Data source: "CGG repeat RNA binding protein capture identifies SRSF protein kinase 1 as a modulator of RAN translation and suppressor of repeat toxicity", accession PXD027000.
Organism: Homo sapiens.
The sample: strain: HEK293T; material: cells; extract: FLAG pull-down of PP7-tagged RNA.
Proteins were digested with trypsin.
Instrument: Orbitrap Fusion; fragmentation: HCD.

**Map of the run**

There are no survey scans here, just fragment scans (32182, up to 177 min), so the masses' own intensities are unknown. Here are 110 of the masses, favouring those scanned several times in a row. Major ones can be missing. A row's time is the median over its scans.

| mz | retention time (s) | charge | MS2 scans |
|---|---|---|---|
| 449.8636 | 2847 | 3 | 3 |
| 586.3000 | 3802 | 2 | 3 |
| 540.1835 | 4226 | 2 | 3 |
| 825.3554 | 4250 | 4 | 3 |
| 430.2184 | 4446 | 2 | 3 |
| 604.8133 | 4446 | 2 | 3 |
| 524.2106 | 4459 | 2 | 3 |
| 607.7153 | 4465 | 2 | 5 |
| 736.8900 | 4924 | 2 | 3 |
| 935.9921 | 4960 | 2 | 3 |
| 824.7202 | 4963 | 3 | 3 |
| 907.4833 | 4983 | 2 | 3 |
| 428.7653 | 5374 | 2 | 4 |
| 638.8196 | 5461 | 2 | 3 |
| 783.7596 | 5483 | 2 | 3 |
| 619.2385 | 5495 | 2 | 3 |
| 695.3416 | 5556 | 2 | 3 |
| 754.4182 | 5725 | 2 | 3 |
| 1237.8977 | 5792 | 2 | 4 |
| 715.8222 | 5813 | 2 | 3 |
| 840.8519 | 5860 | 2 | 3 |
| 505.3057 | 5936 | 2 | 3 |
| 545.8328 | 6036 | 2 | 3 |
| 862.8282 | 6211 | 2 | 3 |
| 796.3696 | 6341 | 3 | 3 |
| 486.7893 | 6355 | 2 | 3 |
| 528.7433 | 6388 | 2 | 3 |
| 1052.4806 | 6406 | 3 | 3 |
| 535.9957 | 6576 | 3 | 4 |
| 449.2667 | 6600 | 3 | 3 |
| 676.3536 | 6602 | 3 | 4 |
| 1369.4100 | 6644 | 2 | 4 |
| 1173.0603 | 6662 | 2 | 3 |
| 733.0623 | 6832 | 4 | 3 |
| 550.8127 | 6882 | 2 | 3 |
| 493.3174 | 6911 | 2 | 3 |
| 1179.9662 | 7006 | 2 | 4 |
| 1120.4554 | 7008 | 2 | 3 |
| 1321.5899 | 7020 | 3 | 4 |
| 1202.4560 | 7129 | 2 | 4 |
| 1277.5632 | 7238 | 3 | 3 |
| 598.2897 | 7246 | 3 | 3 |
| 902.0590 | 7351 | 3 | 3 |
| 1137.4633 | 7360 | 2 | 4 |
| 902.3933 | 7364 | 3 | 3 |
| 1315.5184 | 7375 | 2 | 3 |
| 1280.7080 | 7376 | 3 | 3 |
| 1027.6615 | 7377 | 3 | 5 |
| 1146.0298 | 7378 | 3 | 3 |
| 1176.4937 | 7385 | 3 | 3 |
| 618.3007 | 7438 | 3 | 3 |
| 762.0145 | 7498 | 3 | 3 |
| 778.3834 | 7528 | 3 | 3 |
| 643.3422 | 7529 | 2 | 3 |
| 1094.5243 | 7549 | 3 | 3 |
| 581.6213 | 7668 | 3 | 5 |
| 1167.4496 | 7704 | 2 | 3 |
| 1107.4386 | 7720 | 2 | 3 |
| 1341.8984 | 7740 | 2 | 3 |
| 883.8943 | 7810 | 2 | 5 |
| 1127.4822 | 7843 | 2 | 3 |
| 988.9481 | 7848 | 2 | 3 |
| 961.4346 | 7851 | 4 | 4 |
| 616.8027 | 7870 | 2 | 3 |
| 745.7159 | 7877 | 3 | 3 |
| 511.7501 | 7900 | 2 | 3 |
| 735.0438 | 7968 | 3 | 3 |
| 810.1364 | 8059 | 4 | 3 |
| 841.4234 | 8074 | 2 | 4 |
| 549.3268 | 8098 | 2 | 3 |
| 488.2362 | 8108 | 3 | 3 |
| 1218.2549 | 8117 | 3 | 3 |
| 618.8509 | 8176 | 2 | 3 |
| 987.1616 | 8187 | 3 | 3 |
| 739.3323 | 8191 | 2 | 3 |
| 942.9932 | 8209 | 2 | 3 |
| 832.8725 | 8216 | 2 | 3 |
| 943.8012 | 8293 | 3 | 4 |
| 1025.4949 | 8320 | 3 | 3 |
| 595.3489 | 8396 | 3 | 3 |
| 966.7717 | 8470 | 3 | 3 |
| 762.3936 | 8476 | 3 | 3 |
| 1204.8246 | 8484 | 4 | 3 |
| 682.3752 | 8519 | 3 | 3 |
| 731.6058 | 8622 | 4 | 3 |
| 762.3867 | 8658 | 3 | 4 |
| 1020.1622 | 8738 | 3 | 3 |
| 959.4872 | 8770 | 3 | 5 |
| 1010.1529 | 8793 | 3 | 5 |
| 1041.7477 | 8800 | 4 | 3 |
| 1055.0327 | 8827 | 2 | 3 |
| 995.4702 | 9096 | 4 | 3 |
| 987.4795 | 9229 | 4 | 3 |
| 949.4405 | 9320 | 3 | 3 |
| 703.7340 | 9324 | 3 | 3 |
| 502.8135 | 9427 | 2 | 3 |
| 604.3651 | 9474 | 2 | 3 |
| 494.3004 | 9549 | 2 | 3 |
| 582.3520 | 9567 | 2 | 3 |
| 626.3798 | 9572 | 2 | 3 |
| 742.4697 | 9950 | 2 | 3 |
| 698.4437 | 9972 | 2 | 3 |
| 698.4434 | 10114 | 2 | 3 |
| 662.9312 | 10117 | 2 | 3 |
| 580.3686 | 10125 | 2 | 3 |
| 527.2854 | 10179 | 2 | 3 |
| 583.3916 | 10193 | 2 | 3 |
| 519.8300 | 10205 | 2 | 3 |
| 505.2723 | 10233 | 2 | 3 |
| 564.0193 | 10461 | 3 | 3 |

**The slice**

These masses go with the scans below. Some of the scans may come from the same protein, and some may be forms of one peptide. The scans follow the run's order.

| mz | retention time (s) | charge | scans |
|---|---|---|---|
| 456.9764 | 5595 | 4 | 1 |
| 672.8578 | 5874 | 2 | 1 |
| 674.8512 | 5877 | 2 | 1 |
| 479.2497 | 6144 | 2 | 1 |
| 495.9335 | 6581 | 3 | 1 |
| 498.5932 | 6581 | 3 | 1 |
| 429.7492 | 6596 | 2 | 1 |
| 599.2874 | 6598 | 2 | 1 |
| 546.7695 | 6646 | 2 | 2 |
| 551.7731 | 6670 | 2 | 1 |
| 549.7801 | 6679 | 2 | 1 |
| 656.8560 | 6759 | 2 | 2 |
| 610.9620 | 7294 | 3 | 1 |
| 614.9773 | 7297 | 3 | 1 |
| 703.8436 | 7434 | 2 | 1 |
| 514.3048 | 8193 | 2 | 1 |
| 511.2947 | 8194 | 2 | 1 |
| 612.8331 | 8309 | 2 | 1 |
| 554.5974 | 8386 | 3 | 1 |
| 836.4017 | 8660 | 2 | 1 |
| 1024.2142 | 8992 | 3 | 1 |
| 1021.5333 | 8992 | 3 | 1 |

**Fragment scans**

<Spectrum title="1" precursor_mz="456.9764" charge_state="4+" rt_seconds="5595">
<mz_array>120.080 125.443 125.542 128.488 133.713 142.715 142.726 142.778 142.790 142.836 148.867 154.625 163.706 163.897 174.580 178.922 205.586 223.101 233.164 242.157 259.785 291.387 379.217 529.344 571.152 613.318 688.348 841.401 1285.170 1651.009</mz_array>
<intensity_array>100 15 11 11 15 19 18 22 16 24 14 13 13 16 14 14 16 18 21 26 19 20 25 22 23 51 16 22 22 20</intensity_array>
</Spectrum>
Shortlist:
1. FLR(+10)PSDDEELSFHSK(+8) 0.65
2. other 0.35
Ions assigned: immonium F at 120.080 | a2 at 233.164 | y2 at 242.157 | y3 at 379.217 | y5 at 613.318 | b7 at 841.401

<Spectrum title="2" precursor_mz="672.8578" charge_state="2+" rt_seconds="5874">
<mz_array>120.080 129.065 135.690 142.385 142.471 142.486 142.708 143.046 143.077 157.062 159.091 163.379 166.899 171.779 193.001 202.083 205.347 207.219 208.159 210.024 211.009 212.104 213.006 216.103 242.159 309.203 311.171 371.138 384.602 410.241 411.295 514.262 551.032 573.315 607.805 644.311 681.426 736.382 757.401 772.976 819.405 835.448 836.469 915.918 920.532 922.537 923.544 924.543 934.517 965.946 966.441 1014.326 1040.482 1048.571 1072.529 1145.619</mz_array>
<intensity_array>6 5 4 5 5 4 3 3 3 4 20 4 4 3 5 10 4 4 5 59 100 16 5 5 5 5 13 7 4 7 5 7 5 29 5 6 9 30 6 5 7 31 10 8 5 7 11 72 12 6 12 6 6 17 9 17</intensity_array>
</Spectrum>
Shortlist:
1. GAAPNVVYTYTGK(+4) 0.99
Ions assigned: b2 at 129.065 | y2 at 208.159 | y3 at 309.203 | internal PNV at 311.171 | internal PNVV at 410.241 | y5 at 573.315 | y6 at 736.382 | y7 at 835.448 | y8 at 934.517 | y9 at 1048.571 | y10 at 1145.619

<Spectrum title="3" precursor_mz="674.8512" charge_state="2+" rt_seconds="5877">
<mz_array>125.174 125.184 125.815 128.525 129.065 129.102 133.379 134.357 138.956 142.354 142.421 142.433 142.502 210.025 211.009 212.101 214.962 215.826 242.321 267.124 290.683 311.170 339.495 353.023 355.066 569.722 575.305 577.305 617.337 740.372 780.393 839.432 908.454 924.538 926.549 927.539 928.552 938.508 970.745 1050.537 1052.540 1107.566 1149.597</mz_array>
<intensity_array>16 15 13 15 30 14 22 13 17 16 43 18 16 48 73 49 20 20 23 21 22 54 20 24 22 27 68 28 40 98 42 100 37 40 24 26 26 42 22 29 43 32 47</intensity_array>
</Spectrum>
Relative to scan 2, the neutral mass is about 3.99 Da heavier. The peaks in common include scan 2's b2. Moved by the same mass: scan 2's y5 to 577.305, y6 to 740.372, y7 to 839.432, y8 to 938.508, y9 to 1052.540.
Shortlist:
1. GAAPNVVYTYTGK(+8) 0.99
Ions assigned: b2 at 129.065 | internal PNV at 311.170 | y10++ at 575.305 | y5 at 577.305 | y6 at 740.372 | y7 at 839.432 | y8 at 938.508 | y9 at 1052.540 | y10 at 1149.597

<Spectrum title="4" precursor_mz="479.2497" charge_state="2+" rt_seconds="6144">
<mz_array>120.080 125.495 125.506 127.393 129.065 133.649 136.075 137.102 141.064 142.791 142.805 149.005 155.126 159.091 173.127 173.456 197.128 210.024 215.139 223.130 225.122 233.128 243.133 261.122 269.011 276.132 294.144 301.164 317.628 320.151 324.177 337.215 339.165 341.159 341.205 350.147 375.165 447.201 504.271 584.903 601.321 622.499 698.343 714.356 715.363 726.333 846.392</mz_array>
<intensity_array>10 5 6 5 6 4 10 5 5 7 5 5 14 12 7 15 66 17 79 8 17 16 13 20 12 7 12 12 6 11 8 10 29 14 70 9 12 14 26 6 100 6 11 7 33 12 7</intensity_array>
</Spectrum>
Shortlist:
1. ELNPYWK(+8) 0.99
Ions assigned: immonium Y at 136.075 | y1 at 155.126 | immonium W at 159.091 | a2 at 215.139 | b2-H2O at 225.122 | internal PY-CO at 233.128 | b2 at 243.133 | internal PY at 261.122 | y4++ at 301.164 | y2-NH3 at 324.177 | b3-H2O at 339.165 | y2 at 341.205 | internal YW at 350.147 | internal NPY at 375.165 | internal PYW at 447.201 | y3 at 504.271 | y4 at 601.321 | y5-NH3 at 698.343 | y5 at 715.363

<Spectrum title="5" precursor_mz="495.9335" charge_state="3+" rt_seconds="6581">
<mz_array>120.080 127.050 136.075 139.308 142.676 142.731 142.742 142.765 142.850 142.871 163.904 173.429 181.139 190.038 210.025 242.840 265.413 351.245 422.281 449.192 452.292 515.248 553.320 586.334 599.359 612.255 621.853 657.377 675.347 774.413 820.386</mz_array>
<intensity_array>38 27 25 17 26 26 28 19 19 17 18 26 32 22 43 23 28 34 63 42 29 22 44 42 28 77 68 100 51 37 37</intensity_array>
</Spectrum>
Shortlist:
1. GDAAVR(+6)DELMAAVR(+6) 0.99
Ions assigned: y1 at 181.139 | y3 at 351.245 | y4 at 422.281 | y5 at 553.320 | y10++ at 586.334 | y11++ at 621.853 | y12++ at 657.377 | b8 at 820.386

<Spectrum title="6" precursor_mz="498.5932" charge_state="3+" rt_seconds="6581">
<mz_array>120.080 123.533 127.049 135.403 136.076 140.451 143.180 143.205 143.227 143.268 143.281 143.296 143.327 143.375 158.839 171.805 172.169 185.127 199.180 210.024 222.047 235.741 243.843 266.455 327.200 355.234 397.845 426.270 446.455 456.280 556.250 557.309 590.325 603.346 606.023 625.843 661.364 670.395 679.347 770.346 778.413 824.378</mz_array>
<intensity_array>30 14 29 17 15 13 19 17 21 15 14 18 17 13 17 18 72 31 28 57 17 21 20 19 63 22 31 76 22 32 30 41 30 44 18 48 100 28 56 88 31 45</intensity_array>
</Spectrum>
Compared with scan 5, the neutral mass is about 7.98 Da heavier. Moved by the same mass, divided by the ion's charge: scan 5's y10++ to 590.325, y11++ to 625.843, y12++ to 661.364.
Shortlist:
1. GDAAVR(+10)DELMAAVR(+10) 0.99
Ions assigned: y1 at 185.127 | y3 at 355.234 | y4 at 426.270 | y5 at 557.309 | y10++ at 590.325 | y11++ at 625.843 | y12++ at 661.364 | y6 at 670.395 | b8 at 824.378

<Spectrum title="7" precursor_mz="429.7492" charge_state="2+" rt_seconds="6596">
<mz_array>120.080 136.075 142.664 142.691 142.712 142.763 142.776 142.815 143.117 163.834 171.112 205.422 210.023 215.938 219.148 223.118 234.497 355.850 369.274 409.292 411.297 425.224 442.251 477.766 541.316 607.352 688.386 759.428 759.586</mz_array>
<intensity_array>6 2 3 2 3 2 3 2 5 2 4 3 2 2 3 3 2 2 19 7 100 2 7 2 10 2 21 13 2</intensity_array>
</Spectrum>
Shortlist:
1. VAFVNFR(+6) 0.99
Ions assigned: immonium F at 120.080 | a2 at 143.117 | b2 at 171.112 | y3-NH3 at 425.224 | y3 at 442.251 | y4 at 541.316 | y5 at 688.386 | y6 at 759.428

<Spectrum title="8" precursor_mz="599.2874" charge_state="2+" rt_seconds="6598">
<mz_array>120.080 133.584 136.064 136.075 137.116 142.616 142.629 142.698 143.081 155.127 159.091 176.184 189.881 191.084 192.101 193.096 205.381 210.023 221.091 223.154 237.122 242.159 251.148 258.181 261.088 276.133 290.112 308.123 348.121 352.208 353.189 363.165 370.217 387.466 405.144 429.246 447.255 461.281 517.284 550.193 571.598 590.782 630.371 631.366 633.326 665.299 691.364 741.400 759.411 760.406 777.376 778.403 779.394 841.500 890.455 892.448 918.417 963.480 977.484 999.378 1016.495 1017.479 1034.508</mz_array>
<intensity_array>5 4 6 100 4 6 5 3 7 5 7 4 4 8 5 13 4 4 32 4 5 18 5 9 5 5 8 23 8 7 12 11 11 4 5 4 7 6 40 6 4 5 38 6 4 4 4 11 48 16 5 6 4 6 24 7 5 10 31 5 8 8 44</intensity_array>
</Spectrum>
Shortlist:
1. YGSMEIFQSK(+8) 0.99
Ions assigned: immonium F at 120.080 | immonium Y at 136.075 | y1-H2O at 137.116 | y1 at 155.127 | a2 at 193.096 | b2 at 221.091 | y2 at 242.159 | internal ME at 261.088 | internal FQ at 276.133 | b3-H2O at 290.112 | b3 at 308.123 | internal SME at 348.121 | y3-H2O at 352.208 | y3-NH3 at 353.189 | internal FQS at 363.165 | y3 at 370.217 | internal GSME at 405.144 | y4 at 517.284 | b5-H2O at 550.193 | precursor-NH3++ at 590.782 | y5 at 630.371 | y6-H2O at 741.400 | y6 at 759.411 | y7 at 890.455 | y8 at 977.484 | y9-H2O at 1016.495 | y9-NH3 at 1017.479 | y9 at 1034.508

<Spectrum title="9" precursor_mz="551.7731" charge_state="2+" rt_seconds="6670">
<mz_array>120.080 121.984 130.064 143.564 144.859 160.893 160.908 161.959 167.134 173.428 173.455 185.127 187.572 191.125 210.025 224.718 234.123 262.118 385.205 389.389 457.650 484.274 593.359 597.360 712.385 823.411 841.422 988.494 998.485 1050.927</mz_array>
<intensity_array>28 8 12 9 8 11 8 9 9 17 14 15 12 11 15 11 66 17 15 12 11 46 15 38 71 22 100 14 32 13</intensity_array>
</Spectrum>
Shortlist:
1. NFEDIVAER(+10) 0.99
Ions assigned: immonium F at 120.080 | y1 at 185.127 | a2 at 234.123 | b2 at 262.118 | y3 at 385.205 | y4 at 484.274 | y5 at 597.360 | y6 at 712.385 | y7-H2O at 823.411 | y7 at 841.422 | y8 at 988.494

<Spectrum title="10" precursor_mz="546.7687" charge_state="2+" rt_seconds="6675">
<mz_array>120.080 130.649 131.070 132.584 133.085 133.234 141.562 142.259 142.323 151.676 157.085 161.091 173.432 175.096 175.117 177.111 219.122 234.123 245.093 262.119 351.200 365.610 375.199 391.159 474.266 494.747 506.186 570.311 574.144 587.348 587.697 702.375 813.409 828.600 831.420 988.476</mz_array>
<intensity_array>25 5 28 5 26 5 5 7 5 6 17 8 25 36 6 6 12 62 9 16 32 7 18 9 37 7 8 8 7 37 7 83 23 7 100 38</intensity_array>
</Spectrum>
Against scan 9, this peptide measures about 10.01 Da lighter. The peaks in common include scan 9's b2. Moved by the same mass: scan 9's y1 to 175.117, y3 to 375.199, y4 to 474.266, y5 to 587.348, y6 to 702.375.
Shortlist:
1. NFEDIVAER 0.99
Ions assigned: immonium F at 120.080 | y1 at 175.117 | a2 at 234.123 | b2-NH3 at 245.093 | b2 at 262.119 | y3 at 375.199 | b3 at 391.159 | y4 at 474.266 | b4 at 506.186 | y5 at 587.348 | y6 at 702.375 | y7-H2O at 813.409 | y7 at 831.420

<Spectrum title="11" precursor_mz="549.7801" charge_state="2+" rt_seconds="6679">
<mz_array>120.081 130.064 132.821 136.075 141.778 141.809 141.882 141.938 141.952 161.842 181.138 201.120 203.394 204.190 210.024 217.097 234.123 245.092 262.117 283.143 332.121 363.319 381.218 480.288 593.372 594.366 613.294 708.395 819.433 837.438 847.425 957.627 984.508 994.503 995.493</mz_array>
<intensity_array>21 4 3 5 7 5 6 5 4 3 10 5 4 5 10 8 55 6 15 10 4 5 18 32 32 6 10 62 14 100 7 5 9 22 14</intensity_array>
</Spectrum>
Relative to scan 10, this peptide measures about 6.02 Da heavier. Recurring here: that scan's b2. Shifted by that mass: scan 10's y1 to 181.138, y3 to 381.218, y4 to 480.288, y5 to 593.372, y6 to 708.395.
Shortlist:
1. NFEDIVAER(+6) 0.99
Ions assigned: immonium F at 120.081 | y1 at 181.138 | a2 at 234.123 | b2-NH3 at 245.092 | b2 at 262.117 | y3 at 381.218 | y4 at 480.288 | y5 at 593.372 | y6 at 708.395 | y7-H2O at 819.433 | y7 at 837.438 | y8 at 984.508

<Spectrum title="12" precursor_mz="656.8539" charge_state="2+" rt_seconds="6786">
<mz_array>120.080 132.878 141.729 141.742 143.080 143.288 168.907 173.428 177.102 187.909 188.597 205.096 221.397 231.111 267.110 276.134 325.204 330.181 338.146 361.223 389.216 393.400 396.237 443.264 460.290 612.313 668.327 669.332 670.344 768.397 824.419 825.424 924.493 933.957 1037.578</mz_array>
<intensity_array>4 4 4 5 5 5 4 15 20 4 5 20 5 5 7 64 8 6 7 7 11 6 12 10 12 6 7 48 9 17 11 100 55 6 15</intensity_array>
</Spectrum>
Shortlist:
1. GFALVGVGSEASSK(+4) 0.99
Ions assigned: immonium F at 120.080 | a2 at 177.102 | b2 at 205.096 | b3 at 276.134 | y3 at 325.204 | a4 at 361.223 | b4 at 389.216 | y4 at 396.237 | y6 at 612.313 | y7 at 669.332 | y8 at 768.397 | y9 at 825.424 | y10 at 924.493 | y11 at 1037.578

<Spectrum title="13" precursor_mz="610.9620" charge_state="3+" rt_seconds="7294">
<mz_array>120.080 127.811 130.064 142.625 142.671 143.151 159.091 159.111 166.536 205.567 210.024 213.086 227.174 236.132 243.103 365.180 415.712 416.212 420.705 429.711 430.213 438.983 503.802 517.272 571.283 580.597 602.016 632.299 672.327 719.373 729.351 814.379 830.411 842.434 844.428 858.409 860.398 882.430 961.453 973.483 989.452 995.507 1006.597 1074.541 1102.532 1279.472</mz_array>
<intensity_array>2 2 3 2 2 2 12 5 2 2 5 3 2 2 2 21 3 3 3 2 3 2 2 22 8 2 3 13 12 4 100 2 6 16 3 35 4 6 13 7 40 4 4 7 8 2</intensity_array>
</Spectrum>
Shortlist:
1. LRGEDTWMLPDVNER 0.99
Ions assigned: immonium W at 159.091 | internal PD at 213.086 | y6++ at 365.180 | b7-H2O++ at 420.705 | b7++ at 429.711 | y4 at 517.272 | b5 at 571.283 | y5 at 632.299 | b6 at 672.327 | y6 at 729.351 | a7 at 830.411 | y7 at 842.434 | b7 at 858.409 | a8 at 961.453 | y8 at 973.483 | b8 at 989.452 | a9 at 1074.541 | b9 at 1102.532

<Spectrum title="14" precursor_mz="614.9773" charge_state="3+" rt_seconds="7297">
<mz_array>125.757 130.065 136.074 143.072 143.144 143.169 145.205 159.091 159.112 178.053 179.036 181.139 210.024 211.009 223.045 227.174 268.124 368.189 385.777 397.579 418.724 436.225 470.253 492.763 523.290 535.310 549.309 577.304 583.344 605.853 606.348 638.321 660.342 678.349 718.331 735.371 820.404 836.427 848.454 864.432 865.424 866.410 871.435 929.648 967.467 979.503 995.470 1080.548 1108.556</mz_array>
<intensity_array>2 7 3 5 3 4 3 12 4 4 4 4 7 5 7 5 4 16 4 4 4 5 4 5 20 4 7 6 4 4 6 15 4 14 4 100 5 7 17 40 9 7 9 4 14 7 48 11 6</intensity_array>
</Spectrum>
Shortlist:
1. LR(+6)GEDTWMLPDVNER(+6) 0.99
Ions assigned: immonium W at 159.091 | y1 at 181.139 | y6++ at 368.189 | y4 at 523.290 | a5 at 549.309 | b5 at 577.304 | y5 at 638.321 | b6-H2O at 660.342 | b6 at 678.349 | y6 at 735.371 | y7 at 848.454 | b7 at 864.432 | y14++ at 865.424 | y8 at 979.503 | b8 at 995.470 | b9 at 1108.556

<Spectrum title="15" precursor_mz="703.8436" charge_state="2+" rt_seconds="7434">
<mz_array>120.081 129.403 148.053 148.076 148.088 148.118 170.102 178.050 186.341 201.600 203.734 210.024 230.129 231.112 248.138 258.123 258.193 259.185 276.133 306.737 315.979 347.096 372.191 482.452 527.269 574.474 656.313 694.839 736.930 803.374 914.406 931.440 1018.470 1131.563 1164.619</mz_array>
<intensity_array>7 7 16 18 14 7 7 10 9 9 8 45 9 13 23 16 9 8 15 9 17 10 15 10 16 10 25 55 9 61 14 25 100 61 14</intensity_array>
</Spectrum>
Shortlist:
1. QFLSQFEMQSR(+6) 0.99
Ions assigned: immonium F at 120.081 | a2 at 248.138 | b2-H2O at 258.123 | b2 at 276.133 | b3-NH3 at 372.191 | y4 at 527.269 | y5 at 656.313 | precursor-H2O++ at 694.839 | y6 at 803.374 | y7-NH3 at 914.406 | y7 at 931.440 | y8 at 1018.470 | y9 at 1131.563

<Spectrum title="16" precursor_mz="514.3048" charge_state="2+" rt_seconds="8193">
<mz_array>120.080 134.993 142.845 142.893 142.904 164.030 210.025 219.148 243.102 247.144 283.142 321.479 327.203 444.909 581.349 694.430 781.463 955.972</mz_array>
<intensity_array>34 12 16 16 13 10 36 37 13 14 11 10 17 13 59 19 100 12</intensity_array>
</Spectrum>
Shortlist:
1. VFSIGPVFR(+6) 0.75
2. other 0.25
Ions assigned: immonium F at 120.080 | a2 at 219.148 | b2 at 247.144 | y5 at 581.349 | y6 at 694.430 | y7 at 781.463

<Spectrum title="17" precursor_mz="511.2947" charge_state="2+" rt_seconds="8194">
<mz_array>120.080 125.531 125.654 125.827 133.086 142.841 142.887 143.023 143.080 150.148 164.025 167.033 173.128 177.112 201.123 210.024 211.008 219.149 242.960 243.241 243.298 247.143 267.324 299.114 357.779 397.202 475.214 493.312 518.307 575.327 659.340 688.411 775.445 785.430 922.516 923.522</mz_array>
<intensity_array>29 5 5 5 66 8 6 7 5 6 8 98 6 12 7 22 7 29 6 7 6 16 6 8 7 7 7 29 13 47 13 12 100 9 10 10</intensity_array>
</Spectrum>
Shortlist:
1. VFSIGPVFR 0.99
Ions assigned: immonium F at 120.080 | a2 at 219.149 | b2 at 247.143 | y4 at 518.307 | y5 at 575.327 | y6 at 688.411 | y7 at 775.445 | y8 at 922.516 | y8 M+1 at 923.522

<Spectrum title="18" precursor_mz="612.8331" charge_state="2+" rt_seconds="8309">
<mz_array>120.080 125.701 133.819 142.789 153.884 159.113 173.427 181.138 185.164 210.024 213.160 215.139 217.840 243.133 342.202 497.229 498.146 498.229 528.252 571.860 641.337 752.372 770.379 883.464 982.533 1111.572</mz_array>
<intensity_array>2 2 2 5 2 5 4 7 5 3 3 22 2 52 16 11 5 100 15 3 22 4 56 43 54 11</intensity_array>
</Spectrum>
Shortlist:
1. IEVIEIMTDR(+6) 0.99
Ions assigned: y1 at 181.138 | internal VI-CO at 185.164 | internal VI at 213.160 | a2 at 215.139 | b2 at 243.133 | b3 at 342.202 | y4 at 528.252 | y5 at 641.337 | y6-H2O at 752.372 | y6 at 770.379 | y7 at 883.464 | y8 at 982.533 | y9 at 1111.572

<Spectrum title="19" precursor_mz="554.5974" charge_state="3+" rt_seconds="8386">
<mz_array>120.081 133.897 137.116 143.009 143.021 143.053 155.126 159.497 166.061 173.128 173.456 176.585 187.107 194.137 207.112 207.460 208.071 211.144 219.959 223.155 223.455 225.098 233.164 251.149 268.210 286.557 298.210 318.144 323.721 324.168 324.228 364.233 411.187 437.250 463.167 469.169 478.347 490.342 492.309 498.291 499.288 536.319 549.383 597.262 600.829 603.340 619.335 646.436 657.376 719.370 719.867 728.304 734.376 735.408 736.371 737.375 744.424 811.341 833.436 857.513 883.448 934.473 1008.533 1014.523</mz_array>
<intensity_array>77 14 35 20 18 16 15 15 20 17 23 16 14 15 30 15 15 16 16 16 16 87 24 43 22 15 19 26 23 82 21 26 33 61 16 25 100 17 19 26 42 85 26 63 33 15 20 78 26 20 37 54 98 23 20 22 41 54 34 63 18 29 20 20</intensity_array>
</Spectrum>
Shortlist:
1. R(+10)DEWMTVDFMSVK(+8) 0.99
Ions assigned: immonium F at 120.081 | y1-H2O at 137.116 | y1 at 155.126 | b3 at 411.187 | b4 at 597.262 | y5 at 619.335 | b5 at 728.304 | y6 at 734.376 | b6-H2O at 811.341 | y7 at 833.436 | y8 at 934.473

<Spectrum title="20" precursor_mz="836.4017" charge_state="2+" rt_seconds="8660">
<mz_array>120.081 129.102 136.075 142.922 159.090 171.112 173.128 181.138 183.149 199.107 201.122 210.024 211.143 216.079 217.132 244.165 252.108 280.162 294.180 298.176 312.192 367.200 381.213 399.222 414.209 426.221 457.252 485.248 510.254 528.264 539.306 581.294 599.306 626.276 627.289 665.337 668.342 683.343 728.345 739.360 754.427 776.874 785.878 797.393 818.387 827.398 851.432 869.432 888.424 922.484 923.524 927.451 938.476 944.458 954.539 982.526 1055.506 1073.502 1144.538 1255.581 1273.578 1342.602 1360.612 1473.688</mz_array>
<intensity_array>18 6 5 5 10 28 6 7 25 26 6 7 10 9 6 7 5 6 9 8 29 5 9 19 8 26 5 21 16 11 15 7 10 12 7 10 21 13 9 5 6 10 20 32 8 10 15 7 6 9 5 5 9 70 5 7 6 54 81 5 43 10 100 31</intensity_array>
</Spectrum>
Shortlist:
1. TPLSEAEFEEIMNR(+6) 0.99
Ions assigned: immonium F at 120.081 | a2 at 171.112 | internal LS-CO at 173.128 | y1 at 181.138 | internal PL-CO at 183.149 | b2 at 199.107 | internal LS at 201.122 | internal PL at 211.143 | b3-H2O at 294.180 | internal PLS at 298.176 | b3 at 312.192 | b4-H2O at 381.213 | b4 at 399.222 | y3 at 426.221 | b5-H2O at 510.254 | b5 at 528.264 | y4 at 539.306 | b6-H2O at 581.294 | b6 at 599.306 | y5 at 668.342 | b7 at 728.345 | y13-H2O++ at 776.874 | y13++ at 785.878 | y6 at 797.393 | precursor-H2O++ at 827.398 | y7 at 944.458 | y8 at 1073.502 | y9 at 1144.538 | y10-H2O at 1255.581 | y10 at 1273.578 | y11-H2O at 1342.602 | y11 at 1360.612 | y12 at 1473.688

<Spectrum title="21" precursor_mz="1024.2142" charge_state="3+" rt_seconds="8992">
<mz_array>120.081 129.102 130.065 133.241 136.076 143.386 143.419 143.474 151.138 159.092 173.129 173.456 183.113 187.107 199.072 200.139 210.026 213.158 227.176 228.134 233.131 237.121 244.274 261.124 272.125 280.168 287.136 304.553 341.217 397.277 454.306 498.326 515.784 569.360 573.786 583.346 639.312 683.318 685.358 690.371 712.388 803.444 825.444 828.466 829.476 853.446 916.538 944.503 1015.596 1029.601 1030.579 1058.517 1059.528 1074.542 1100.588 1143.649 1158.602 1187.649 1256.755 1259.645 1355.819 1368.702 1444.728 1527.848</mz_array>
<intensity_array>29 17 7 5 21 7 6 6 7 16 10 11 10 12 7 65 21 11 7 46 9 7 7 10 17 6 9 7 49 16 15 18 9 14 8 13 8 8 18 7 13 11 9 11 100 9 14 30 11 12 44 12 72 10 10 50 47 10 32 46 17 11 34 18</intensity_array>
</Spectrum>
Shortlist:
1. NIILEEGK(+4)EILVGDVGQTVDDPYATFVK(+4) 0.99
Ions assigned: immonium F at 120.081 | immonium Y at 136.076 | y1 at 151.138 | a2 at 200.139 | internal LV at 213.158 | internal II at 227.176 | b2 at 228.134 | internal PY-CO at 233.131 | internal PY at 261.124 | internal VGD at 272.125 | internal GQT at 287.136 | b3 at 341.217 | y3 at 397.277 | b4 at 454.306 | y4 at 498.326 | b9++ at 515.784 | y5 at 569.360 | b5 at 583.346 | y12-H2O++ at 685.358 | b6 at 712.388 | y7 at 829.476 | y8 at 944.503 | b9 at 1030.579 | y9 at 1059.528 | b10 at 1143.649 | y10 at 1158.602 | b11 at 1256.755 | y11 at 1259.645 | b12 at 1355.819 | y13 at 1444.728 | b14 at 1527.848

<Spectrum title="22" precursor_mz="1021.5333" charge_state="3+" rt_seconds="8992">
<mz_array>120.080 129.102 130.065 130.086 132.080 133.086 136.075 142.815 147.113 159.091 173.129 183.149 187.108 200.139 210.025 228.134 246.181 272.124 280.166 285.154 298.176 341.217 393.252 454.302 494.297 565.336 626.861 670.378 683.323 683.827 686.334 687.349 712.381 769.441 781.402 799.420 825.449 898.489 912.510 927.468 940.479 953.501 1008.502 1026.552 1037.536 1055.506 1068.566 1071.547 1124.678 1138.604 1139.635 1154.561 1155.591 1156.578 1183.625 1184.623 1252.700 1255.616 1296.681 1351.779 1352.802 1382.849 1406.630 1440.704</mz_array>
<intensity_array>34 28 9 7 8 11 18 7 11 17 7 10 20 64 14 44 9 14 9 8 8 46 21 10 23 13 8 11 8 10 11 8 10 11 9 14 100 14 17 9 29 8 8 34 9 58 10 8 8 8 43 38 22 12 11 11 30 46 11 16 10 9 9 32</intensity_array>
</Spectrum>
Compared with scan 21, the neutral mass is about 8.04 Da lighter. The peaks in common include scan 21's b2, b3, b4 and b6.
Shortlist:
1. NIILEEGKEILVGDVGQTVDDPYATFVK 0.99
Ions assigned: immonium F at 120.080 | y1-H2O at 129.102 | y1-NH3 at 130.086 | immonium Y at 136.075 | y1 at 147.113 | a2 at 200.139 | b2 at 228.134 | y2 at 246.181 | internal VGD at 272.124 | internal VGQ at 285.154 | b3 at 341.217 | y3 at 393.252 | b4 at 454.302 | y4 at 494.297 | y5 at 565.336 | b11++ at 626.861 | y12-NH3++ at 683.827 | b6 at 712.381 | y7 at 825.449 | y8 at 940.479 | b9 at 1026.552 | y9 at 1055.506 | y21-H2O++ at 1138.604 | b10 at 1139.635 | y10 at 1154.561 | b11 at 1252.700 | y11 at 1255.616 | b12 at 1351.779 | y13 at 1440.704

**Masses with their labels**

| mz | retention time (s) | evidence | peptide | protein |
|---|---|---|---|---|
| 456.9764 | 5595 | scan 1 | FLR(+10)PSDDEELSFHSK(+8) (uncertain) | CWF19L2, if the peptide is right |
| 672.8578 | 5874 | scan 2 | GAAPNVVYTYTGK(+4) | CPSF6 |
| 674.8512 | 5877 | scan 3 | GAAPNVVYTYTGK(+8) | CPSF6 |
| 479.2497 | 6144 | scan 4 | ELNPYWK(+8) | CWF19L2 |
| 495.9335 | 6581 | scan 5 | GDAAVR(+6)DELMAAVR(+6) | PSMD6 |
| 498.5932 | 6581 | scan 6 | GDAAVR(+10)DELMAAVR(+10) | PSMD6 |
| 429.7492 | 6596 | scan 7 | VAFVNFR(+6) | RBM15 |
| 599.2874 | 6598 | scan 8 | YGSMEIFQSK(+8) | CWF19L2 |
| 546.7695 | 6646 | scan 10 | NFEDIVAER | CWF19L2 |
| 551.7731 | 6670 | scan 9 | NFEDIVAER(+10) | CWF19L2 |
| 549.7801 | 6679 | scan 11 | NFEDIVAER(+6) | CWF19L2 |
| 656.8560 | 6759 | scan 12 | GFALVGVGSEASSK(+4) | CPSF6 |
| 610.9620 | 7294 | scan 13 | LRGEDTWMLPDVNER | CWF19L2 |
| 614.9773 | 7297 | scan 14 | LR(+6)GEDTWMLPDVNER(+6) | CWF19L2 |
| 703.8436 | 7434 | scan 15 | QFLSQFEMQSR(+6) | CPSF6 |
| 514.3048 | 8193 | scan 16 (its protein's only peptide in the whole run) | VFSIGPVFR(+6) (uncertain) | DARS1, if the peptide is right (rests on one peptide) |
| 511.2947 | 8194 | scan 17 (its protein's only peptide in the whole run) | VFSIGPVFR | DARS1 (rests on one peptide) |
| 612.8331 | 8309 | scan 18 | IEVIEIMTDR(+6) | HNRNPA1 (or a close relative) |
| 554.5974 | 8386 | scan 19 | R(+10)DEWMTVDFMSVK(+8) | CWF19L2 |
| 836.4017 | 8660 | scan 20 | TPLSEAEFEEIMNR(+6) | CPSF6 |
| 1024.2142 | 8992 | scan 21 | NIILEEGK(+4)EILVGDVGQTVDDPYATFVK(+4) | CFL1 |
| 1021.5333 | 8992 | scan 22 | NIILEEGKEILVGDVGQTVDDPYATFVK | CFL1 |

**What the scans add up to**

- Scans 2, 3, 12, 15 and 20: 4 peptides of Cleavage and polyadenylation specificity factor subunit 6 (CPSF6, Q16630). These scans cover residues 67-79, 125-138, 162-172 and 407-420 of its 551 residues.
- Scans 4, 8, 9, 10, 11, 13, 14 and 19: 5 peptides of CWF19-like protein 2 (CWF19L2, Q2TBE0). These scans cover residues 52-66, 151-163, 197-203 and 250-268 of its 894 residues. Scan 1 may belong here too.